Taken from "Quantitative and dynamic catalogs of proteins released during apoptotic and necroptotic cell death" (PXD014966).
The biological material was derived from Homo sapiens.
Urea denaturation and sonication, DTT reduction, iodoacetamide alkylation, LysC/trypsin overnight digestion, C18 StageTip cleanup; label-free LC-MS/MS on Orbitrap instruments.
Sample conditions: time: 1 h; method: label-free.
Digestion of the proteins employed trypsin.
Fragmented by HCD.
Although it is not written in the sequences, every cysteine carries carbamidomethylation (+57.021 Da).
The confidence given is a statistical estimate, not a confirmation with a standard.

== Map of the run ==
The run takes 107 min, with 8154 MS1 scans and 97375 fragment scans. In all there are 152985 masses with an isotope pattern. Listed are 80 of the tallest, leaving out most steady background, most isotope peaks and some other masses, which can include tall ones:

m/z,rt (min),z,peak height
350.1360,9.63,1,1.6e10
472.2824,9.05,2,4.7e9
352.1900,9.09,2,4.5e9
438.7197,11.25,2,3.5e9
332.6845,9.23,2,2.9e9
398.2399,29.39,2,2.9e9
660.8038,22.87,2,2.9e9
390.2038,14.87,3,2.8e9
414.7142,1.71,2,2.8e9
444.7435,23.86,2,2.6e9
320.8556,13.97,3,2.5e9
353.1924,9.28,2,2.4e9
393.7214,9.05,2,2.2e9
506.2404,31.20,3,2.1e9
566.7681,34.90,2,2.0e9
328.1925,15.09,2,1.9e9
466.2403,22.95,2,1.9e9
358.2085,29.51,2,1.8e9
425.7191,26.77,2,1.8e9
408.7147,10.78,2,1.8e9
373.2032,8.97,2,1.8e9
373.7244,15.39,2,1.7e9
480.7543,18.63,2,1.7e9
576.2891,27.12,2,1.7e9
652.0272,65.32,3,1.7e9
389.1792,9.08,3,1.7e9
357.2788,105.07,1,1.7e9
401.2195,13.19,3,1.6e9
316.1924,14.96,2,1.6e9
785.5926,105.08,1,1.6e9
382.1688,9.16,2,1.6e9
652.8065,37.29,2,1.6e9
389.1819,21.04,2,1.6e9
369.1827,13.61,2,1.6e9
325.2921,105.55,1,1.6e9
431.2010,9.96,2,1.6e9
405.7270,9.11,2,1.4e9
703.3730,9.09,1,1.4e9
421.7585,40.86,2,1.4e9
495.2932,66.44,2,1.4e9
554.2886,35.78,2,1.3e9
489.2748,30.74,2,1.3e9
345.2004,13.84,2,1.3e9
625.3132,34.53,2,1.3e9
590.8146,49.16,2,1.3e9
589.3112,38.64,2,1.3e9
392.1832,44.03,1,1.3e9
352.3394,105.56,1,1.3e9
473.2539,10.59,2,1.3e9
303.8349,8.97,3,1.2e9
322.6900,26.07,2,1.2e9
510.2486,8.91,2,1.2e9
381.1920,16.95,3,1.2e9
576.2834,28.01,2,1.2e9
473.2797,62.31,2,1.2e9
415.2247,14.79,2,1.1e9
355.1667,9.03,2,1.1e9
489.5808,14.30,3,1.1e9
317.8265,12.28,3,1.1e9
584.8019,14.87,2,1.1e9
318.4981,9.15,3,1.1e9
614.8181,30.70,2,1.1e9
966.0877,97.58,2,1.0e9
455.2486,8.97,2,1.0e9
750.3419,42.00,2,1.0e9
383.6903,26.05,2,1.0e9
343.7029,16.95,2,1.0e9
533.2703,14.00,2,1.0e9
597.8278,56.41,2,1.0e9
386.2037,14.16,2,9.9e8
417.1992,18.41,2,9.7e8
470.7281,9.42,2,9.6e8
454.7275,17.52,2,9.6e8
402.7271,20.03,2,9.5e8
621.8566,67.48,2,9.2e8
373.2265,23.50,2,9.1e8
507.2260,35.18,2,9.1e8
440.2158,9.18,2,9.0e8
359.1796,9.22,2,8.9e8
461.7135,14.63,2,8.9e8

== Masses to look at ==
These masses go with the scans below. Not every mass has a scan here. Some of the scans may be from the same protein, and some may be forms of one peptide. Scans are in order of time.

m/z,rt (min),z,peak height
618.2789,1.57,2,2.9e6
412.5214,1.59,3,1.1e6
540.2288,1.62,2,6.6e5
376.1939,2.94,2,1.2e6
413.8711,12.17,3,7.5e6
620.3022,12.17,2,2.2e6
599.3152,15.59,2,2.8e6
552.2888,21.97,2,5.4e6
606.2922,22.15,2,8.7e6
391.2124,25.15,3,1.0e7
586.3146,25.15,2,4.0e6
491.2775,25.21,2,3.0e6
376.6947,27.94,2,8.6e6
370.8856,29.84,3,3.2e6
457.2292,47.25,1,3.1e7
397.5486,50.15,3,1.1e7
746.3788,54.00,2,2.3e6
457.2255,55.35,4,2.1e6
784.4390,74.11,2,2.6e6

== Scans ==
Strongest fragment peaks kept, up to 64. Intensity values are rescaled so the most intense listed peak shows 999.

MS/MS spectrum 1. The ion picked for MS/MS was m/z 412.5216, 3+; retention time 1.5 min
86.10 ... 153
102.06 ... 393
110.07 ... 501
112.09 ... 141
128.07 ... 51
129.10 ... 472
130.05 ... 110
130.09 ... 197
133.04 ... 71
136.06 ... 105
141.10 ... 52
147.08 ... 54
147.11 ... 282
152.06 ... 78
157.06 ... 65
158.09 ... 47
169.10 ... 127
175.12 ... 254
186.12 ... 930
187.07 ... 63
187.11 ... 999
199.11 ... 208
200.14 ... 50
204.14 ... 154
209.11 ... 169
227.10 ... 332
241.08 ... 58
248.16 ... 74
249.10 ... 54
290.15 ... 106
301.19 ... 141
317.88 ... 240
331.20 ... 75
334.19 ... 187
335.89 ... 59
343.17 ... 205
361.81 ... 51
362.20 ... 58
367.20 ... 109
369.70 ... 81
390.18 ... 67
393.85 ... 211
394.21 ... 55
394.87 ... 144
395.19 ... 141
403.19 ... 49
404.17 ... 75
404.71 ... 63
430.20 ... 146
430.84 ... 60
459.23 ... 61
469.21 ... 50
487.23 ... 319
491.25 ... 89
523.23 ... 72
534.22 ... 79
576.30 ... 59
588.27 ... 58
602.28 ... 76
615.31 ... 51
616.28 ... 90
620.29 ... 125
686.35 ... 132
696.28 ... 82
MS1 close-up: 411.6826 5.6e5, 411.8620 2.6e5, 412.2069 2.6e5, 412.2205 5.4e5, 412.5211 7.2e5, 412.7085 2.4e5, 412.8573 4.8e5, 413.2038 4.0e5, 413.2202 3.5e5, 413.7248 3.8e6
Putative IDs:
1. RADSGEEENTK - very strong, 99%
Source protein: Protein PBDC1 (PBDC1, Q9BVG4)
What each peak is:
147.11: y(1)
248.16: y(2)
362.20: y(3)
491.25: y(4)
620.29: y(5)
343.17: b(3)
430.20: b(4)
487.23: b(5)
616.28: b(6)
129.10: y(1)-H2O
130.09: y(1)-NH3
602.28: y(5)-H2O
469.21: b(5)-H2O
459.23: a(5)
588.27: a(6)
102.06: immonium E
112.09: immonium R-NH3
Likely also present: HAAENPGK, charge 2, m/z 412.21; its peaks: y(2) 204.14, y(3) 301.19, b(5) 523.23, y(6) 615.31, y(7) 686.35

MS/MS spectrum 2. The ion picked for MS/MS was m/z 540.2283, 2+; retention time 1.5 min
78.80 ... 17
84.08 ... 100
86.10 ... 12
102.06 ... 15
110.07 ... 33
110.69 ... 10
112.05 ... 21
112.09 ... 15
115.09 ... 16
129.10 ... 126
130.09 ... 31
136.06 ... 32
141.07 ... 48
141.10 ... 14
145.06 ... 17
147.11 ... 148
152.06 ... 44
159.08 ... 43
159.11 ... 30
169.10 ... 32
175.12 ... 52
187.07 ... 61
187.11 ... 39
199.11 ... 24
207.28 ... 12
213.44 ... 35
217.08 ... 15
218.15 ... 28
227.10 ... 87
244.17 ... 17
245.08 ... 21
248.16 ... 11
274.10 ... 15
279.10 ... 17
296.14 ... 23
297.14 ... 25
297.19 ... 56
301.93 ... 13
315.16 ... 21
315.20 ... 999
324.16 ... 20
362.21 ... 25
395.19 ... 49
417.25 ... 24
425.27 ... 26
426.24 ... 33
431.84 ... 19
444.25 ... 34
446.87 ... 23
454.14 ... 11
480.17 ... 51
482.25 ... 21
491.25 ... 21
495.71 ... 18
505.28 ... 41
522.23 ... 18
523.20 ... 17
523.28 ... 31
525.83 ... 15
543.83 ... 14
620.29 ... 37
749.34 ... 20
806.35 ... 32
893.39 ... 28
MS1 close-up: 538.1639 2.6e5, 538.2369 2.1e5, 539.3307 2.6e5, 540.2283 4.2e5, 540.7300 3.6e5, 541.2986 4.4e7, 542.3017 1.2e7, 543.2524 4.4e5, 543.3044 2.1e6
Compared with scan 1, this peptide measures about 156.10 Da lighter. Recurring here: that scan's y(1), y(2), y(3), y(4) and y(5). Shifted by that mass: scan 1's b(3) to 187.07 (b(2) here), b(4) to 274.10 (b(3) here).
Putative IDs:
1. ADSGEEENTK - very strong, 99%
Source protein: Protein PBDC1 (PBDC1, Q9BVG4)
What each peak is:
147.11: y(1)
248.16: y(2)
362.21: y(3)
491.25: y(4)
620.29: y(5)
749.34: y(6)
806.35: y(7)
893.39: y(8)
187.07: b(2)
274.10: b(3)
129.10: y(1)-H2O
130.09: y(1)-NH3
495.71: y(9)-H2O++
159.08: a(2)
84.08: immonium K-NH3
102.06: immonium E

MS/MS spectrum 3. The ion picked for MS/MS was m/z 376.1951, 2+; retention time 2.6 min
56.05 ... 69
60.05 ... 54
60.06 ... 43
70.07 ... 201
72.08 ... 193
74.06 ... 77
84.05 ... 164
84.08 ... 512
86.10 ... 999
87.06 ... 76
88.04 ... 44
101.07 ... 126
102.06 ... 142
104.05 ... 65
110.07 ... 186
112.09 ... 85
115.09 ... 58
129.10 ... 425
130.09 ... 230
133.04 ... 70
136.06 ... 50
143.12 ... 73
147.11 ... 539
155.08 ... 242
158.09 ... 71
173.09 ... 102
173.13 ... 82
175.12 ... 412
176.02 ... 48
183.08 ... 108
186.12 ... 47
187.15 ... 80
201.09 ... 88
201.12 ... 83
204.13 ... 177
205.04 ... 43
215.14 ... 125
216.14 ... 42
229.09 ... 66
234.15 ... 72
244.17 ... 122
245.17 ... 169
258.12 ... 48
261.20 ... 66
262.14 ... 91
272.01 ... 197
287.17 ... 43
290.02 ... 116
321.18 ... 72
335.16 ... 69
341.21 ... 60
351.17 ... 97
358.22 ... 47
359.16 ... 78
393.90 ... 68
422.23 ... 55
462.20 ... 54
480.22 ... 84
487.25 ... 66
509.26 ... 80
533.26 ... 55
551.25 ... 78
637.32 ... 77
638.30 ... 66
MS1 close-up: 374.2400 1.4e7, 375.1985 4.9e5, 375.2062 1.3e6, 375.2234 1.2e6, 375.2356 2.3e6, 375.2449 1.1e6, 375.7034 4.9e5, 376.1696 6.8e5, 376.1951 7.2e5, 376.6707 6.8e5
Putative IDs:
1. LESTSSK - very strong, 99%
Source protein: E3 ubiquitin-protein ligase RBBP6 (RBBP6, Q7Z6E9)
What each peak is:
147.11: y(1)
234.15: y(2)
321.18: y(3)
422.23: y(4)
509.26: y(5)
638.30: y(6)
129.10: y(1)-H2O
130.09: y(1)-NH3
216.14: y(2)-H2O
215.14: a(2)
60.05: immonium S
74.06: immonium T
84.05: immonium E-H2O
84.08: immonium K-NH3
86.10: immonium L/I
102.06: immonium E

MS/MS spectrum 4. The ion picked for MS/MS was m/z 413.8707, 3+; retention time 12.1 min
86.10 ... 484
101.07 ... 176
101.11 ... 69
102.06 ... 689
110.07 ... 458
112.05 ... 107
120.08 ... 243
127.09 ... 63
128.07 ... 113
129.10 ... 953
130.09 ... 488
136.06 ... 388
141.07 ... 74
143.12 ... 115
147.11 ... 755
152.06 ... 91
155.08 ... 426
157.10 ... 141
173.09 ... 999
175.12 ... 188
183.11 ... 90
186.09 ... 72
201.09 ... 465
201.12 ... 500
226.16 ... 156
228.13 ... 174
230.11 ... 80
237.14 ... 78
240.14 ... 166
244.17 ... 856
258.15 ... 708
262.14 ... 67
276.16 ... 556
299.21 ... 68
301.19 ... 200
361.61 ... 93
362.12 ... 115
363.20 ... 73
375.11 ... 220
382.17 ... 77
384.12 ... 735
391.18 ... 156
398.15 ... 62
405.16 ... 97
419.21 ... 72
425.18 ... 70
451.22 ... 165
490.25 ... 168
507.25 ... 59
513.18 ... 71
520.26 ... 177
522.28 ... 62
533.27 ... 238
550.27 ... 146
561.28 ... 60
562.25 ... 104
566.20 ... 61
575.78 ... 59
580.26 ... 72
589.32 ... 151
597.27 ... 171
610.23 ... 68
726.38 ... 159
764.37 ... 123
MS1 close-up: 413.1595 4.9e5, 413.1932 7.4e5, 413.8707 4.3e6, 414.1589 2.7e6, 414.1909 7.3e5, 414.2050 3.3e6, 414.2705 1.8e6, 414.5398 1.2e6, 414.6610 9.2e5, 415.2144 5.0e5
Putative IDs:
1. AEANQHVVDEK - very strong, 99%
Source protein: Regulator of G-protein signaling 19 (RGS19, P49795)
What each peak is:
147.11: y(1)
276.16: y(2)
391.18: y(3)
490.25: y(4)
589.32: y(5)
726.38: y(6)
520.26: y(9)++
201.09: b(2)
129.10: y(1)-H2O
130.09: y(1)-NH3
258.15: y(2)-H2O
419.21: y(7)-NH3++
575.78: y(10)-H2O++
173.09: a(2)
101.07: immonium Q
101.11: immonium K
102.06: immonium E
110.07: immonium H

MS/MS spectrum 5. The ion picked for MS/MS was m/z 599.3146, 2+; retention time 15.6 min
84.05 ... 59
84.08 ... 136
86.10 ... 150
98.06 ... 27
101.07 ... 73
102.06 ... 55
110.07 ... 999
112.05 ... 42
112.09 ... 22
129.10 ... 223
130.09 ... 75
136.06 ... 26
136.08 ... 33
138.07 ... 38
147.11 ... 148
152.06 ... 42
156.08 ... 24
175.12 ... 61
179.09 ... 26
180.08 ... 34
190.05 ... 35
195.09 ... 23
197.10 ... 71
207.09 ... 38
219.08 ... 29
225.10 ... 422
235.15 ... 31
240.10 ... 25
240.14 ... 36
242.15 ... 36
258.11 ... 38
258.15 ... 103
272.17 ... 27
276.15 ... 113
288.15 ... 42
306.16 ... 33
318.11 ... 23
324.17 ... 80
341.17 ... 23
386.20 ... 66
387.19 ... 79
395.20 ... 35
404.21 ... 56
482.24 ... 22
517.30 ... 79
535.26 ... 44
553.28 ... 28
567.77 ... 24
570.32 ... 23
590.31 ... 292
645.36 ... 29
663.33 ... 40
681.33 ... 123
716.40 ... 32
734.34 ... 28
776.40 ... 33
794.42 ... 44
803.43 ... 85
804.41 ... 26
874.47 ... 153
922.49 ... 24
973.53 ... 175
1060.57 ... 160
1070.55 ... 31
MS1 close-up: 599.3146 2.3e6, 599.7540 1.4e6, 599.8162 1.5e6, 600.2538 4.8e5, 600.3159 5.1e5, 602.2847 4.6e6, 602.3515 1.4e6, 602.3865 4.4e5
Putative IDs:
1. HSVASAQLQEK - very strong, 99%
Source protein: Zinc finger CCCH-type with G patch domain-containing protein (ZGPAT, Q8N5A5)
What each peak is:
147.11: y(1)
276.15: y(2)
404.21: y(3)
517.30: y(4)
645.36: y(5)
716.40: y(6)
803.43: y(7)
874.47: y(8)
973.53: y(9)
1060.57: y(10)
225.10: b(2)
324.17: b(3)
395.20: b(4)
482.24: b(5)
553.28: b(6)
681.33: b(7)
341.17: b(7)++
794.42: b(8)
922.49: b(9)
129.10: y(1)-H2O
130.09: y(1)-NH3
258.15: y(2)-H2O
386.20: y(3)-H2O
387.19: y(3)-NH3
207.09: b(2)-H2O
306.16: b(3)-H2O
535.26: b(6)-H2O
663.33: b(7)-H2O
776.40: b(8)-H2O
197.10: a(2)
590.31: precursor-H2O++
240.10: int QE-H2O
242.15: int QL
258.11: int QE
84.05: immonium E-H2O
84.08: immonium K-NH3
86.10: immonium L/I
101.07: immonium Q
102.06: immonium E
110.07: immonium H

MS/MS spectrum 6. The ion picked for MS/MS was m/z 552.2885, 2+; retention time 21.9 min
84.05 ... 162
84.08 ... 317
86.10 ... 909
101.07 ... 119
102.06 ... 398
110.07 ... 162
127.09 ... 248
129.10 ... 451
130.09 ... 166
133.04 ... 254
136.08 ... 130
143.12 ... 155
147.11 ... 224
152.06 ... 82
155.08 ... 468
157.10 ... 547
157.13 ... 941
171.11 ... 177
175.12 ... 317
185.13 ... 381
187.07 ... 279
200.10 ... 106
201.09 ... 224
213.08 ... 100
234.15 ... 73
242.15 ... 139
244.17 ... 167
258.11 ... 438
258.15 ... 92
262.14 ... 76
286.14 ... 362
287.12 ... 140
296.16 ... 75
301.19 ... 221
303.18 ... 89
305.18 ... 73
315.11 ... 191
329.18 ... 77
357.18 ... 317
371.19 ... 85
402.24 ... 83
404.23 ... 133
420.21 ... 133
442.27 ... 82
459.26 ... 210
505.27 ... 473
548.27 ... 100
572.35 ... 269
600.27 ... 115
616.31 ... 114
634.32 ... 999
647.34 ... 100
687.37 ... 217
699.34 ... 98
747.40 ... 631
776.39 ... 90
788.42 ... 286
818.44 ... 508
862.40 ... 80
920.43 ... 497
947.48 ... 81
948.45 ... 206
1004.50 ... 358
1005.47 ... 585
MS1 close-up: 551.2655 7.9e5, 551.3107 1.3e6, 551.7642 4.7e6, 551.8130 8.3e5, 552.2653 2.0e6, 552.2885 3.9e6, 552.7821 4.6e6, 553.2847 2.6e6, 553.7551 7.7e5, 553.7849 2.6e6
Putative IDs:
1. VGEAIETTQR - very strong, 99%
Source protein: Ran-binding protein 10 (RANBP10, Q6VN20)
What each peak is:
175.12: y(1)
303.18: y(2)
404.23: y(3)
505.27: y(4)
634.32: y(5)
747.40: y(6)
818.44: y(7)
947.48: y(8)
1004.50: y(9)
157.10: b(2)
286.14: b(3)
357.18: b(4)
616.31: y(5)-H2O
129.10: a(2)
258.15: a(3)
329.18: a(4)
258.11: int GEA
371.19: int GEAI
84.05: immonium E-H2O
86.10: immonium L/I
101.07: immonium Q
102.06: immonium E

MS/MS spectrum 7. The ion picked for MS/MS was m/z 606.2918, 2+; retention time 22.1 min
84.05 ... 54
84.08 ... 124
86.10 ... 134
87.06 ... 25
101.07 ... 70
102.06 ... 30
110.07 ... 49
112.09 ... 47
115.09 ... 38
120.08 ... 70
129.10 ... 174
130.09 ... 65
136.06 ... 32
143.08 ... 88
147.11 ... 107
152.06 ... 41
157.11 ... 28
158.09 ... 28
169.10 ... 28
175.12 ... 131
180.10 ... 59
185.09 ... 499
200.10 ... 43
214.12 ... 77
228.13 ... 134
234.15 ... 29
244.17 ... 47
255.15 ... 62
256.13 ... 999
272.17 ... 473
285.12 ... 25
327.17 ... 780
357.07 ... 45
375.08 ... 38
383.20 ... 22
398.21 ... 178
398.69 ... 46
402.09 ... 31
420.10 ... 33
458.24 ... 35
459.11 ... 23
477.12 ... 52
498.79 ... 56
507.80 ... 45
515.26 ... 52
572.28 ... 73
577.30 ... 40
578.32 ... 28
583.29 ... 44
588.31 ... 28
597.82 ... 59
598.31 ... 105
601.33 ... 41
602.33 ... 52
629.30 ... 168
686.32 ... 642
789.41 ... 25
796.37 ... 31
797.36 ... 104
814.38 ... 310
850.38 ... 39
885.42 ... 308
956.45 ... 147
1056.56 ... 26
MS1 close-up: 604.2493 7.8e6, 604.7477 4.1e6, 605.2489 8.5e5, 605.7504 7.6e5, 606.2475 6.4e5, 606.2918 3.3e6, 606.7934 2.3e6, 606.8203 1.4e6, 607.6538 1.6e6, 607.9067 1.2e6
Putative IDs:
1. (ac)-AAAAAQGGGGGEPR - very strong, 99%
Source protein: Mitogen-activated protein kinase 3 (MAPK3, P27361)
What each peak is:
175.12: y(1)
272.17: y(2)
458.24: y(4)
515.26: y(5)
572.28: y(6)
629.30: y(7)
686.32: y(8)
814.38: y(9)
885.42: y(10)
956.45: y(11)
185.09: b(2)
256.13: b(3)
327.17: b(4)
398.21: b(5)
583.29: b(7)
157.11: y(1)-H2O
158.09: y(1)-NH3
255.15: y(2)-NH3
383.20: y(3)-H2O
796.37: y(9)-H2O
797.36: y(9)-NH3
398.69: y(9)-H2O++
228.13: a(3)
115.09: int AA-CO
143.08: int AA
200.10: int AQ
214.12: int AAA
84.05: immonium E-H2O
101.07: immonium Q
102.06: immonium E
112.09: immonium R-NH3

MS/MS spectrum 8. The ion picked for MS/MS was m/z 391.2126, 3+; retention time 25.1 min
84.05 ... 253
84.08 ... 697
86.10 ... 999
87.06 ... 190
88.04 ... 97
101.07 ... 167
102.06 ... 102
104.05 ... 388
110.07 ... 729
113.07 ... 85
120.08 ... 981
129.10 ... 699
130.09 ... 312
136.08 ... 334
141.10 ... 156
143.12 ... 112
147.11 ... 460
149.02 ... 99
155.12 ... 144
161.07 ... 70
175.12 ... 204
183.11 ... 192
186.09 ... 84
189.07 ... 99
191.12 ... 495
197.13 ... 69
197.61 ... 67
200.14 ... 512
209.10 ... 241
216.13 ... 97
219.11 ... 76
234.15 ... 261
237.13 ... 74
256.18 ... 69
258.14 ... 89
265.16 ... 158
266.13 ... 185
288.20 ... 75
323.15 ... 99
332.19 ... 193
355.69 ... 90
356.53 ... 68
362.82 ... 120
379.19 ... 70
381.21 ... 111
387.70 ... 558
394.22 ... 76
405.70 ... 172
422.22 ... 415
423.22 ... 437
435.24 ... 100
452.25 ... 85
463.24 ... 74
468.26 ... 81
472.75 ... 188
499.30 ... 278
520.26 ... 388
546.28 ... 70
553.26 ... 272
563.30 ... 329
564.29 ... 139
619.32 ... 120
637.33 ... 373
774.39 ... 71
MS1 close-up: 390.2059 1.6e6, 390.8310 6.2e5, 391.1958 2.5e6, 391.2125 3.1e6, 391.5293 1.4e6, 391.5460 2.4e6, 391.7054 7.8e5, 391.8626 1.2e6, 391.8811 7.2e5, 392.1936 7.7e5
Putative IDs:
1. NLVAHGQAFSK - very strong, 99%
Source protein: Armadillo repeat-containing protein 6 (ARMC6, Q6NXE6)
What each peak is:
147.11: y(1)
234.15: y(2)
381.21: y(3)
452.25: y(4)
637.33: y(6)
774.39: y(7)
387.70: y(7)++
423.22: y(8)++
472.75: y(9)++
129.10: y(1)-H2O
130.09: y(1)-NH3
216.13: y(2)-H2O
619.32: y(6)-H2O
87.06: a(1)
200.14: a(2)
186.09: int GQ
191.12: int AF-CO
209.10: int AH
219.11: int AF
266.13: int AHG
323.15: int HGQ
84.05: immonium Q-NH3
84.08: immonium K-NH3
86.10: immonium L/I
101.07: immonium Q
110.07: immonium H
120.08: immonium F

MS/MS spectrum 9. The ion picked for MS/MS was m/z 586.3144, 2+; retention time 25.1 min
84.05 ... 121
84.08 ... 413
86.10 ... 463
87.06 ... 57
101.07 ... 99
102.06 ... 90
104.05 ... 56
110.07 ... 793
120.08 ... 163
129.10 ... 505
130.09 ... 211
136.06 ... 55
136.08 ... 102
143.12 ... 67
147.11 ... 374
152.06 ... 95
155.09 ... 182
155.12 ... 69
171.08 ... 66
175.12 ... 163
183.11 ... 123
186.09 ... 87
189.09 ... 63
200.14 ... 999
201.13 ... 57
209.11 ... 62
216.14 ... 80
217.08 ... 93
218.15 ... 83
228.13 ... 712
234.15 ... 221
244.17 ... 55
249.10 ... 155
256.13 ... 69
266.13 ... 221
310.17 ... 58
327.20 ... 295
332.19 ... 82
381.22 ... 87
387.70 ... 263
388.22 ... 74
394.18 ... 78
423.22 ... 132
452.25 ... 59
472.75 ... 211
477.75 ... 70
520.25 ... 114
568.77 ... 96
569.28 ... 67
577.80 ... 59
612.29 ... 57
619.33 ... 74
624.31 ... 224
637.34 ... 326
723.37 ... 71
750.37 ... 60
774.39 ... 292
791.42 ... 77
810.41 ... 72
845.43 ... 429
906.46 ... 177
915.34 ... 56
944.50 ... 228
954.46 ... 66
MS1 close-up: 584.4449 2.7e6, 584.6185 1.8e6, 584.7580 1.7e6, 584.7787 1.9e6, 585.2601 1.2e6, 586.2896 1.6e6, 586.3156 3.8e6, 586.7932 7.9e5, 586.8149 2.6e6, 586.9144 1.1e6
The same neutral mass as scan 8, in a different charge state and at about the same time. Recurring here: that scan's y(2), y(3), y(4), y(6), y(7), y(7)++, y(8)++ and y(9)++.
Putative IDs:
1. NLVAHGQAFSK - very strong, 99%
Source protein: Armadillo repeat-containing protein 6 (ARMC6, Q6NXE6)
What each peak is:
147.11: y(1)
234.15: y(2)
381.22: y(3)
452.25: y(4)
637.34: y(6)
774.39: y(7)
387.70: y(7)++
845.43: y(8)
423.22: y(8)++
944.50: y(9)
472.75: y(9)++
228.13: b(2)
327.20: b(3)
791.42: b(8)
129.10: y(1)-H2O
130.09: y(1)-NH3
216.14: y(2)-H2O
619.33: y(6)-H2O
310.17: b(3)-NH3
87.06: a(1)
200.14: a(2)
577.80: precursor-NH3++
186.09: int GQ
209.11: int AH
266.13: int AHG
84.05: immonium Q-NH3
84.08: immonium K-NH3
86.10: immonium L/I
101.07: immonium Q
110.07: immonium H
120.08: immonium F

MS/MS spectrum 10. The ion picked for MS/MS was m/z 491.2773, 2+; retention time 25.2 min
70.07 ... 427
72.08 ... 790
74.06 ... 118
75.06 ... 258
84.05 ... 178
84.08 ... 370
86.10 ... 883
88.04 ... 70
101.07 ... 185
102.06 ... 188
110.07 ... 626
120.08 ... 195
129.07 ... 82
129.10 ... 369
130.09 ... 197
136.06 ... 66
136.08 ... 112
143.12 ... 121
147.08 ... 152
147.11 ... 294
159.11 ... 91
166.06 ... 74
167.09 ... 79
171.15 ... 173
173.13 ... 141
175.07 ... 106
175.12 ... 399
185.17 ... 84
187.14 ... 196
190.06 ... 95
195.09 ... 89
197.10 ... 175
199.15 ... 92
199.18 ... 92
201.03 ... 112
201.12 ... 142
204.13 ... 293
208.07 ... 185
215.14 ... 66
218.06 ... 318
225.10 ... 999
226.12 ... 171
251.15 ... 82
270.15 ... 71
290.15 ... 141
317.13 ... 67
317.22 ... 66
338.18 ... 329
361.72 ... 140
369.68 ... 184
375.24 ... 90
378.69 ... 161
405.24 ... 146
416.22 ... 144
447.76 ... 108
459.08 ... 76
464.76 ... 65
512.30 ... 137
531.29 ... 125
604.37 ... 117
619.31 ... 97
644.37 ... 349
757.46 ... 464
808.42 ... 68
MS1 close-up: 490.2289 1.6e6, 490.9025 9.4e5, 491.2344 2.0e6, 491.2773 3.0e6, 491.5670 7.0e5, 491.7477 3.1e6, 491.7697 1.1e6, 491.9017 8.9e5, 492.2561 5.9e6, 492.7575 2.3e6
Putative IDs:
1. SHLIQVER - very strong, 99%
Source protein: Mitotic spindle assembly checkpoint protein MAD1 (MAD1L1, Q9Y6D9)
What each peak is:
175.12: y(1)
531.29: y(4)
644.37: y(5)
757.46: y(6)
447.76: y(7)++
225.10: b(2)
338.18: b(3)
197.10: a(2)
251.15: int HL
72.08: immonium V
84.05: immonium E-H2O
86.10: immonium L/I
101.07: immonium Q
102.06: immonium E
110.07: immonium H

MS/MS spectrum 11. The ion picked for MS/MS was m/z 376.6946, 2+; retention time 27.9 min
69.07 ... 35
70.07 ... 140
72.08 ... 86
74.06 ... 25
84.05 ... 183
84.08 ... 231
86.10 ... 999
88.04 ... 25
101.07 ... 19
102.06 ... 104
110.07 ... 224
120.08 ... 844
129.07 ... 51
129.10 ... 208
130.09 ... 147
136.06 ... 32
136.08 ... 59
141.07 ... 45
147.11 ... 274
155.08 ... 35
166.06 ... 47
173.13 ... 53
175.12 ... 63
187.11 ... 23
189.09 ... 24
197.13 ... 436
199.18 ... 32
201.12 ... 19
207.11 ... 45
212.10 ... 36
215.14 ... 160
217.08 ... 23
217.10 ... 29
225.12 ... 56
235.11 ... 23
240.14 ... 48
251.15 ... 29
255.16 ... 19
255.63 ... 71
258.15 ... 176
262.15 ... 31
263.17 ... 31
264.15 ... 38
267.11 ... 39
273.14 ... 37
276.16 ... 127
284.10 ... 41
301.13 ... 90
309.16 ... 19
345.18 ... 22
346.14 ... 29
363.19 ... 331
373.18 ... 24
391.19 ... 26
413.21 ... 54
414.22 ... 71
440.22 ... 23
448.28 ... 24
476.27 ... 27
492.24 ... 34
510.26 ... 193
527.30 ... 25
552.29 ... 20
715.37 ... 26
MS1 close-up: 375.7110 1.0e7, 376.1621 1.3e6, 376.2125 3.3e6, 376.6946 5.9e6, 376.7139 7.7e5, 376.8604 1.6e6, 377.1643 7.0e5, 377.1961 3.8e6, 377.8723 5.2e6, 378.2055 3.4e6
Putative IDs: none found

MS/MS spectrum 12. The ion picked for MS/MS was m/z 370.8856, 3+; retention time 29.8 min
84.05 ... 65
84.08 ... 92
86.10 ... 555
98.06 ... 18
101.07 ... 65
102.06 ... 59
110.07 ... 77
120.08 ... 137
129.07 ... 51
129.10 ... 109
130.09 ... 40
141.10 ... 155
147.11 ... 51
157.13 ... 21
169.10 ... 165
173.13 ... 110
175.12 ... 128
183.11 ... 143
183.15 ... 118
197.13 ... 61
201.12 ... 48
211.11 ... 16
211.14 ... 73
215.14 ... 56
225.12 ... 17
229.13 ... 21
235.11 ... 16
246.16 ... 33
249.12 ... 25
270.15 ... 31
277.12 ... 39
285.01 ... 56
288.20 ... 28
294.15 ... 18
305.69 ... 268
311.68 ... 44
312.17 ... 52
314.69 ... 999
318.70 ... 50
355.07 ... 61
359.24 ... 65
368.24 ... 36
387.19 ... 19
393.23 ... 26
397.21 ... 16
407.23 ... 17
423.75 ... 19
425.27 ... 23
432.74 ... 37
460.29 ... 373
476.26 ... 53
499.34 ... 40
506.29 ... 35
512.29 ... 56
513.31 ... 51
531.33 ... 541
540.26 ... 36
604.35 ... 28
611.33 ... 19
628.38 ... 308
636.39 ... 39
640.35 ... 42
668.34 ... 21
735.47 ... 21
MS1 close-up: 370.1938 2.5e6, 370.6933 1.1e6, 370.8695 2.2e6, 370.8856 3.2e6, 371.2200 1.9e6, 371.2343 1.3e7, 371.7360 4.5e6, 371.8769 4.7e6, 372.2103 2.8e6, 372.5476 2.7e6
Putative IDs:
1. VFEVHVRPK - strong, 90%
Source protein: Intercellular adhesion molecule 2 (ICAM2, P13598)
What each peak is:
147.11: y(1)
499.34: y(4)
636.39: y(5)
318.70: y(5)++
735.47: y(6)
368.24: y(6)++
506.29: y(8)++
129.10: y(1)-H2O
130.09: y(1)-NH3
423.75: y(7)-H2O++
229.13: b(2)-H2O
84.05: immonium E-H2O
84.08: immonium K-NH3
102.06: immonium E
110.07: immonium H
120.08: immonium F

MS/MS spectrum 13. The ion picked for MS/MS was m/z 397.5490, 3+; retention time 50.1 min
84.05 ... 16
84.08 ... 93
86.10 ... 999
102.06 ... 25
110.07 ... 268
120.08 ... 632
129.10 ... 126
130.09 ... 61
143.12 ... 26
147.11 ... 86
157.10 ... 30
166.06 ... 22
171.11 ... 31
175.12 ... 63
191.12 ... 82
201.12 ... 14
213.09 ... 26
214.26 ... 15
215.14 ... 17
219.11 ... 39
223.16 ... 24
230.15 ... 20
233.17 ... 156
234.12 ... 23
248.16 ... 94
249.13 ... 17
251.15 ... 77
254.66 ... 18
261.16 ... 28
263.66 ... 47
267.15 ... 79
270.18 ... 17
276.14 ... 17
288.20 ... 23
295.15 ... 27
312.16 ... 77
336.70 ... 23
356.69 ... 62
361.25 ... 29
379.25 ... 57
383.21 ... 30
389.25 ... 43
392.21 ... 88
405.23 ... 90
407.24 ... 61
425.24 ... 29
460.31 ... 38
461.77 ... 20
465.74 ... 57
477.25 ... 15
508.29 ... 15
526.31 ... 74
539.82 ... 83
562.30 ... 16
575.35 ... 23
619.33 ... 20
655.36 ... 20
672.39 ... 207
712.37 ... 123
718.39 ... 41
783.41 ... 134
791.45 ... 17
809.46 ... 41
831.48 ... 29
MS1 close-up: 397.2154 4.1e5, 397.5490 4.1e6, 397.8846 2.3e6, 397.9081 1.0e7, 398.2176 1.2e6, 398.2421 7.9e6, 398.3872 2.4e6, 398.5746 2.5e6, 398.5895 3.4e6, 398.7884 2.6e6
Putative IDs:
1. LFFAGEHTIR - very strong, 99%
Source protein: Lysine-specific histone demethylase 1A (KDM1A, O60341)
What each peak is:
175.12: y(1)
288.20: y(2)
389.25: y(3)
526.31: y(4)
263.66: y(4)++
655.36: y(5)
712.37: y(6)
356.69: y(6)++
783.41: y(7)
392.21: y(7)++
465.74: y(8)++
261.16: b(2)
254.66: y(4)-H2O++
383.21: y(7)-H2O++
233.17: a(2)
191.12: int FA-CO
215.14: int TI
219.11: int FA
267.15: int FF-CO
276.14: int FAG
295.15: int FF
84.05: immonium E-H2O
86.10: immonium L/I
102.06: immonium E
110.07: immonium H
120.08: immonium F
Likely also present: LGVLHPDVITK, charge 3, m/z 397.91; its peaks: y(1) 147.11, b(2) 171.11, y(2) 248.16, b(3) 270.18, y(3) 361.25, y(4) 460.31, y(5) 575.35, y(6) 672.39, y(7) 809.46, b(8) 831.48

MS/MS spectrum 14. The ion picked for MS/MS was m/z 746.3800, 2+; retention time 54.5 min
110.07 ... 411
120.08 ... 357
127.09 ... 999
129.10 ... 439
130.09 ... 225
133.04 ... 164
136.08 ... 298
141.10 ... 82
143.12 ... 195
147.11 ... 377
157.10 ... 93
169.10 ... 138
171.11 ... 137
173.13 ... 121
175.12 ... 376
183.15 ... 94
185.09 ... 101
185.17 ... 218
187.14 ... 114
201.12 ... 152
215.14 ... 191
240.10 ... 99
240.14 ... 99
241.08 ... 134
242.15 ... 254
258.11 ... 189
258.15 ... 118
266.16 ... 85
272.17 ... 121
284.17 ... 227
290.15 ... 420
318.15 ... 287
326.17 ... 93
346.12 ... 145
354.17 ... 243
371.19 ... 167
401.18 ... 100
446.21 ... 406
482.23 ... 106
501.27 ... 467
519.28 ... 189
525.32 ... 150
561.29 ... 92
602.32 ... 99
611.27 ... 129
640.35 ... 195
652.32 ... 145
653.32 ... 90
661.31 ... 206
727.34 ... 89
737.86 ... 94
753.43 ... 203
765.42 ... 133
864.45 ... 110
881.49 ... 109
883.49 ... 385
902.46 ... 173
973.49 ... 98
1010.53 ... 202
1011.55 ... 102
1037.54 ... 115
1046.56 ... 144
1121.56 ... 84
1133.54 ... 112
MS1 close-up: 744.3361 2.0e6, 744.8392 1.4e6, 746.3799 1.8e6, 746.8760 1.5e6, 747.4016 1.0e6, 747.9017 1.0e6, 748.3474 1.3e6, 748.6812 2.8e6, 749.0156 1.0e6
Putative IDs:
1. (pyro)-QELQEQLDLQHK - strong, 90%
Source protein: Mitotic spindle assembly checkpoint protein MAD1 (MAD1L1, Q9Y6D9)
What each peak is:
147.11: y(1)
284.17: y(2)
525.32: y(4)
640.35: y(5)
753.43: y(6)
881.49: y(7)
1010.53: y(8)
241.08: b(2)
354.17: b(3)
482.23: b(4)
611.27: b(5)
129.10: y(1)-H2O
130.09: y(1)-NH3
266.16: y(2)-H2O
1121.56: y(9)-NH3
561.29: y(9)-NH3++
326.17: a(3)
737.86: precursor-NH3++
371.19: int ELQ
110.07: immonium H

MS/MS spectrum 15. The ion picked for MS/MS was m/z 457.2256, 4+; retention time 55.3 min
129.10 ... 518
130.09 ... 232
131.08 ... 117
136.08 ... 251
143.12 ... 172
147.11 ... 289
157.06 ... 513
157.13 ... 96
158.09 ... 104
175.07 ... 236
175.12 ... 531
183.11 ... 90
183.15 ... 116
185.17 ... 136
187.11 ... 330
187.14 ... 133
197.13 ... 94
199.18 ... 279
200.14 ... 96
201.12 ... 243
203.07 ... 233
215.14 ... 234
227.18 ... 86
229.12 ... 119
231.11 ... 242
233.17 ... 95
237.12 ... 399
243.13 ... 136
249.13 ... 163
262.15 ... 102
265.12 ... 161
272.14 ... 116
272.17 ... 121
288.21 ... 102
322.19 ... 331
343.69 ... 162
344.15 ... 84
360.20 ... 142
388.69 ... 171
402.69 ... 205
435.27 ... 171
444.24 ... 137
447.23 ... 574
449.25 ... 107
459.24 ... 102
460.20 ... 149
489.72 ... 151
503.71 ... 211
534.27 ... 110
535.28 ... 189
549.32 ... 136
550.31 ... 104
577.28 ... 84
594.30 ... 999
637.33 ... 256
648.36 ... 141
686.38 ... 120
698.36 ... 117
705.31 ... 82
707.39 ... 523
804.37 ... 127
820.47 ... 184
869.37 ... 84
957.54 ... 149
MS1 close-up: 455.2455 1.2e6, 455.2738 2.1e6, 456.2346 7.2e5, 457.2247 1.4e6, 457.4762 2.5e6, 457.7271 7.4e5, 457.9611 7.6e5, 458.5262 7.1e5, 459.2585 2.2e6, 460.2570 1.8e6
Putative IDs:
1. SDVEDHSVHLLFSANR - very strong, 99%
Source protein: Thymidylate kinase (DTYMK, P23919)
What each peak is:
175.12: y(1)
360.20: y(3)
447.23: y(4)
594.30: y(5)
707.39: y(6)
820.47: y(7)
957.54: y(8)
698.36: y(12)++
203.07: b(2)
869.37: b(8)
503.71: b(9)++
158.09: y(1)-NH3
272.14: y(2)-NH3
577.28: y(5)-NH3
175.07: a(2)

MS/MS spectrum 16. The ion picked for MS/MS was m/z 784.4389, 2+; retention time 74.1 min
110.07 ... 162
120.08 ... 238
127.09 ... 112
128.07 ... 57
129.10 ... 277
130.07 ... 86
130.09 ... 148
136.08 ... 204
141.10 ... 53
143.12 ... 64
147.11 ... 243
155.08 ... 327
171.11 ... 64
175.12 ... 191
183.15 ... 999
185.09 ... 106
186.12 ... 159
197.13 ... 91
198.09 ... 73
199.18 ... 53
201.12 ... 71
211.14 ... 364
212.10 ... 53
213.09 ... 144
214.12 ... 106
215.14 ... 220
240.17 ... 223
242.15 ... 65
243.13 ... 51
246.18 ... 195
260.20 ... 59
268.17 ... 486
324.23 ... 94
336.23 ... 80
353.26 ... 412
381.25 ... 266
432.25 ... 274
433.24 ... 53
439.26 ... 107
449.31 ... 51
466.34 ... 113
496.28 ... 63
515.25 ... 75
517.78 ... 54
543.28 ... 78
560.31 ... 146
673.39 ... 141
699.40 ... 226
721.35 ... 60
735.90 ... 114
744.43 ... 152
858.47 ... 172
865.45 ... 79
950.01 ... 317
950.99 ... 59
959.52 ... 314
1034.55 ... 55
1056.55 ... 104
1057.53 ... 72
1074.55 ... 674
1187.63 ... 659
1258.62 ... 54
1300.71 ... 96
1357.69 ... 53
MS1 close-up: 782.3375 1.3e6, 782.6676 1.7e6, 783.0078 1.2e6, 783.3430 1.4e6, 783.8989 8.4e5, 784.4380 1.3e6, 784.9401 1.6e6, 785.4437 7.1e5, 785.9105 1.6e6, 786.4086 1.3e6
Putative IDs:
1. IGPILDTNALQGEVK - very strong, 99%
Source protein: Serine/threonine-protein phosphatase 2A 65 kDa regulatory subunit A beta isoform (PPP2R1B, P30154)
What each peak is:
147.11: y(1)
246.18: y(2)
432.25: y(4)
560.31: y(5)
673.39: y(6)
744.43: y(7)
858.47: y(8)
959.52: y(9)
1074.55: y(10)
1187.63: y(11)
1300.71: y(12)
171.11: b(2)
268.17: b(3)
381.25: b(4)
129.10: y(1)-H2O
130.09: y(1)-NH3
543.28: y(5)-NH3
1057.53: y(10)-NH3
143.12: a(2)
240.17: a(3)
353.26: a(4)
127.09: int GP-CO
155.08: int GP
183.15: int PI-CO
211.14: int PI
242.15: int LQ
324.23: int PIL
439.26: int PILD

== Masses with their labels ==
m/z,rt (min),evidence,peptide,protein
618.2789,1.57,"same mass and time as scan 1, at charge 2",RADSGEEENTK,PBDC1
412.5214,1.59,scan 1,RADSGEEENTK,PBDC1
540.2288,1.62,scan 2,ADSGEEENTK,PBDC1
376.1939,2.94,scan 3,LESTSSK,RBBP6
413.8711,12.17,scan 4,AEANQHVVDEK,RGS19
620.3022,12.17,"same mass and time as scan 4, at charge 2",AEANQHVVDEK,RGS19
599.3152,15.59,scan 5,HSVASAQLQEK,ZGPAT
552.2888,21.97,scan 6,VGEAIETTQR,RANBP10
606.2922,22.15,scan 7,(ac)-AAAAAQGGGGGEPR,MAPK3
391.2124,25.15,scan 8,NLVAHGQAFSK,ARMC6
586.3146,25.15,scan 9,NLVAHGQAFSK,ARMC6
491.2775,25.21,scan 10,SHLIQVER,MAD1L1
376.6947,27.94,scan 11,no label,-
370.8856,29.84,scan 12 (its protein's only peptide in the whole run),VFEVHVRPK,ICAM2 (rests on one peptide)
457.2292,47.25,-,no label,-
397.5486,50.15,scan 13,LFFAGEHTIR,KDM1A
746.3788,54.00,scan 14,(pyro)-QELQEQLDLQHK,MAD1L1
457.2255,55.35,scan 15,SDVEDHSVHLLFSANR,DTYMK
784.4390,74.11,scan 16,IGPILDTNALQGEVK,PPP2R1B

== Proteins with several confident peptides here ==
- Scans 1 and 2: 2 peptides of Protein PBDC1 (PBDC1, Q9BVG4). These scans cover residues 178-188 of its 233 residues.
- Scans 10 and 14: 2 peptides of Mitotic spindle assembly checkpoint protein MAD1 (MAD1L1, Q9Y6D9). These scans cover residues 62-69 and 188-199 of its 718 residues.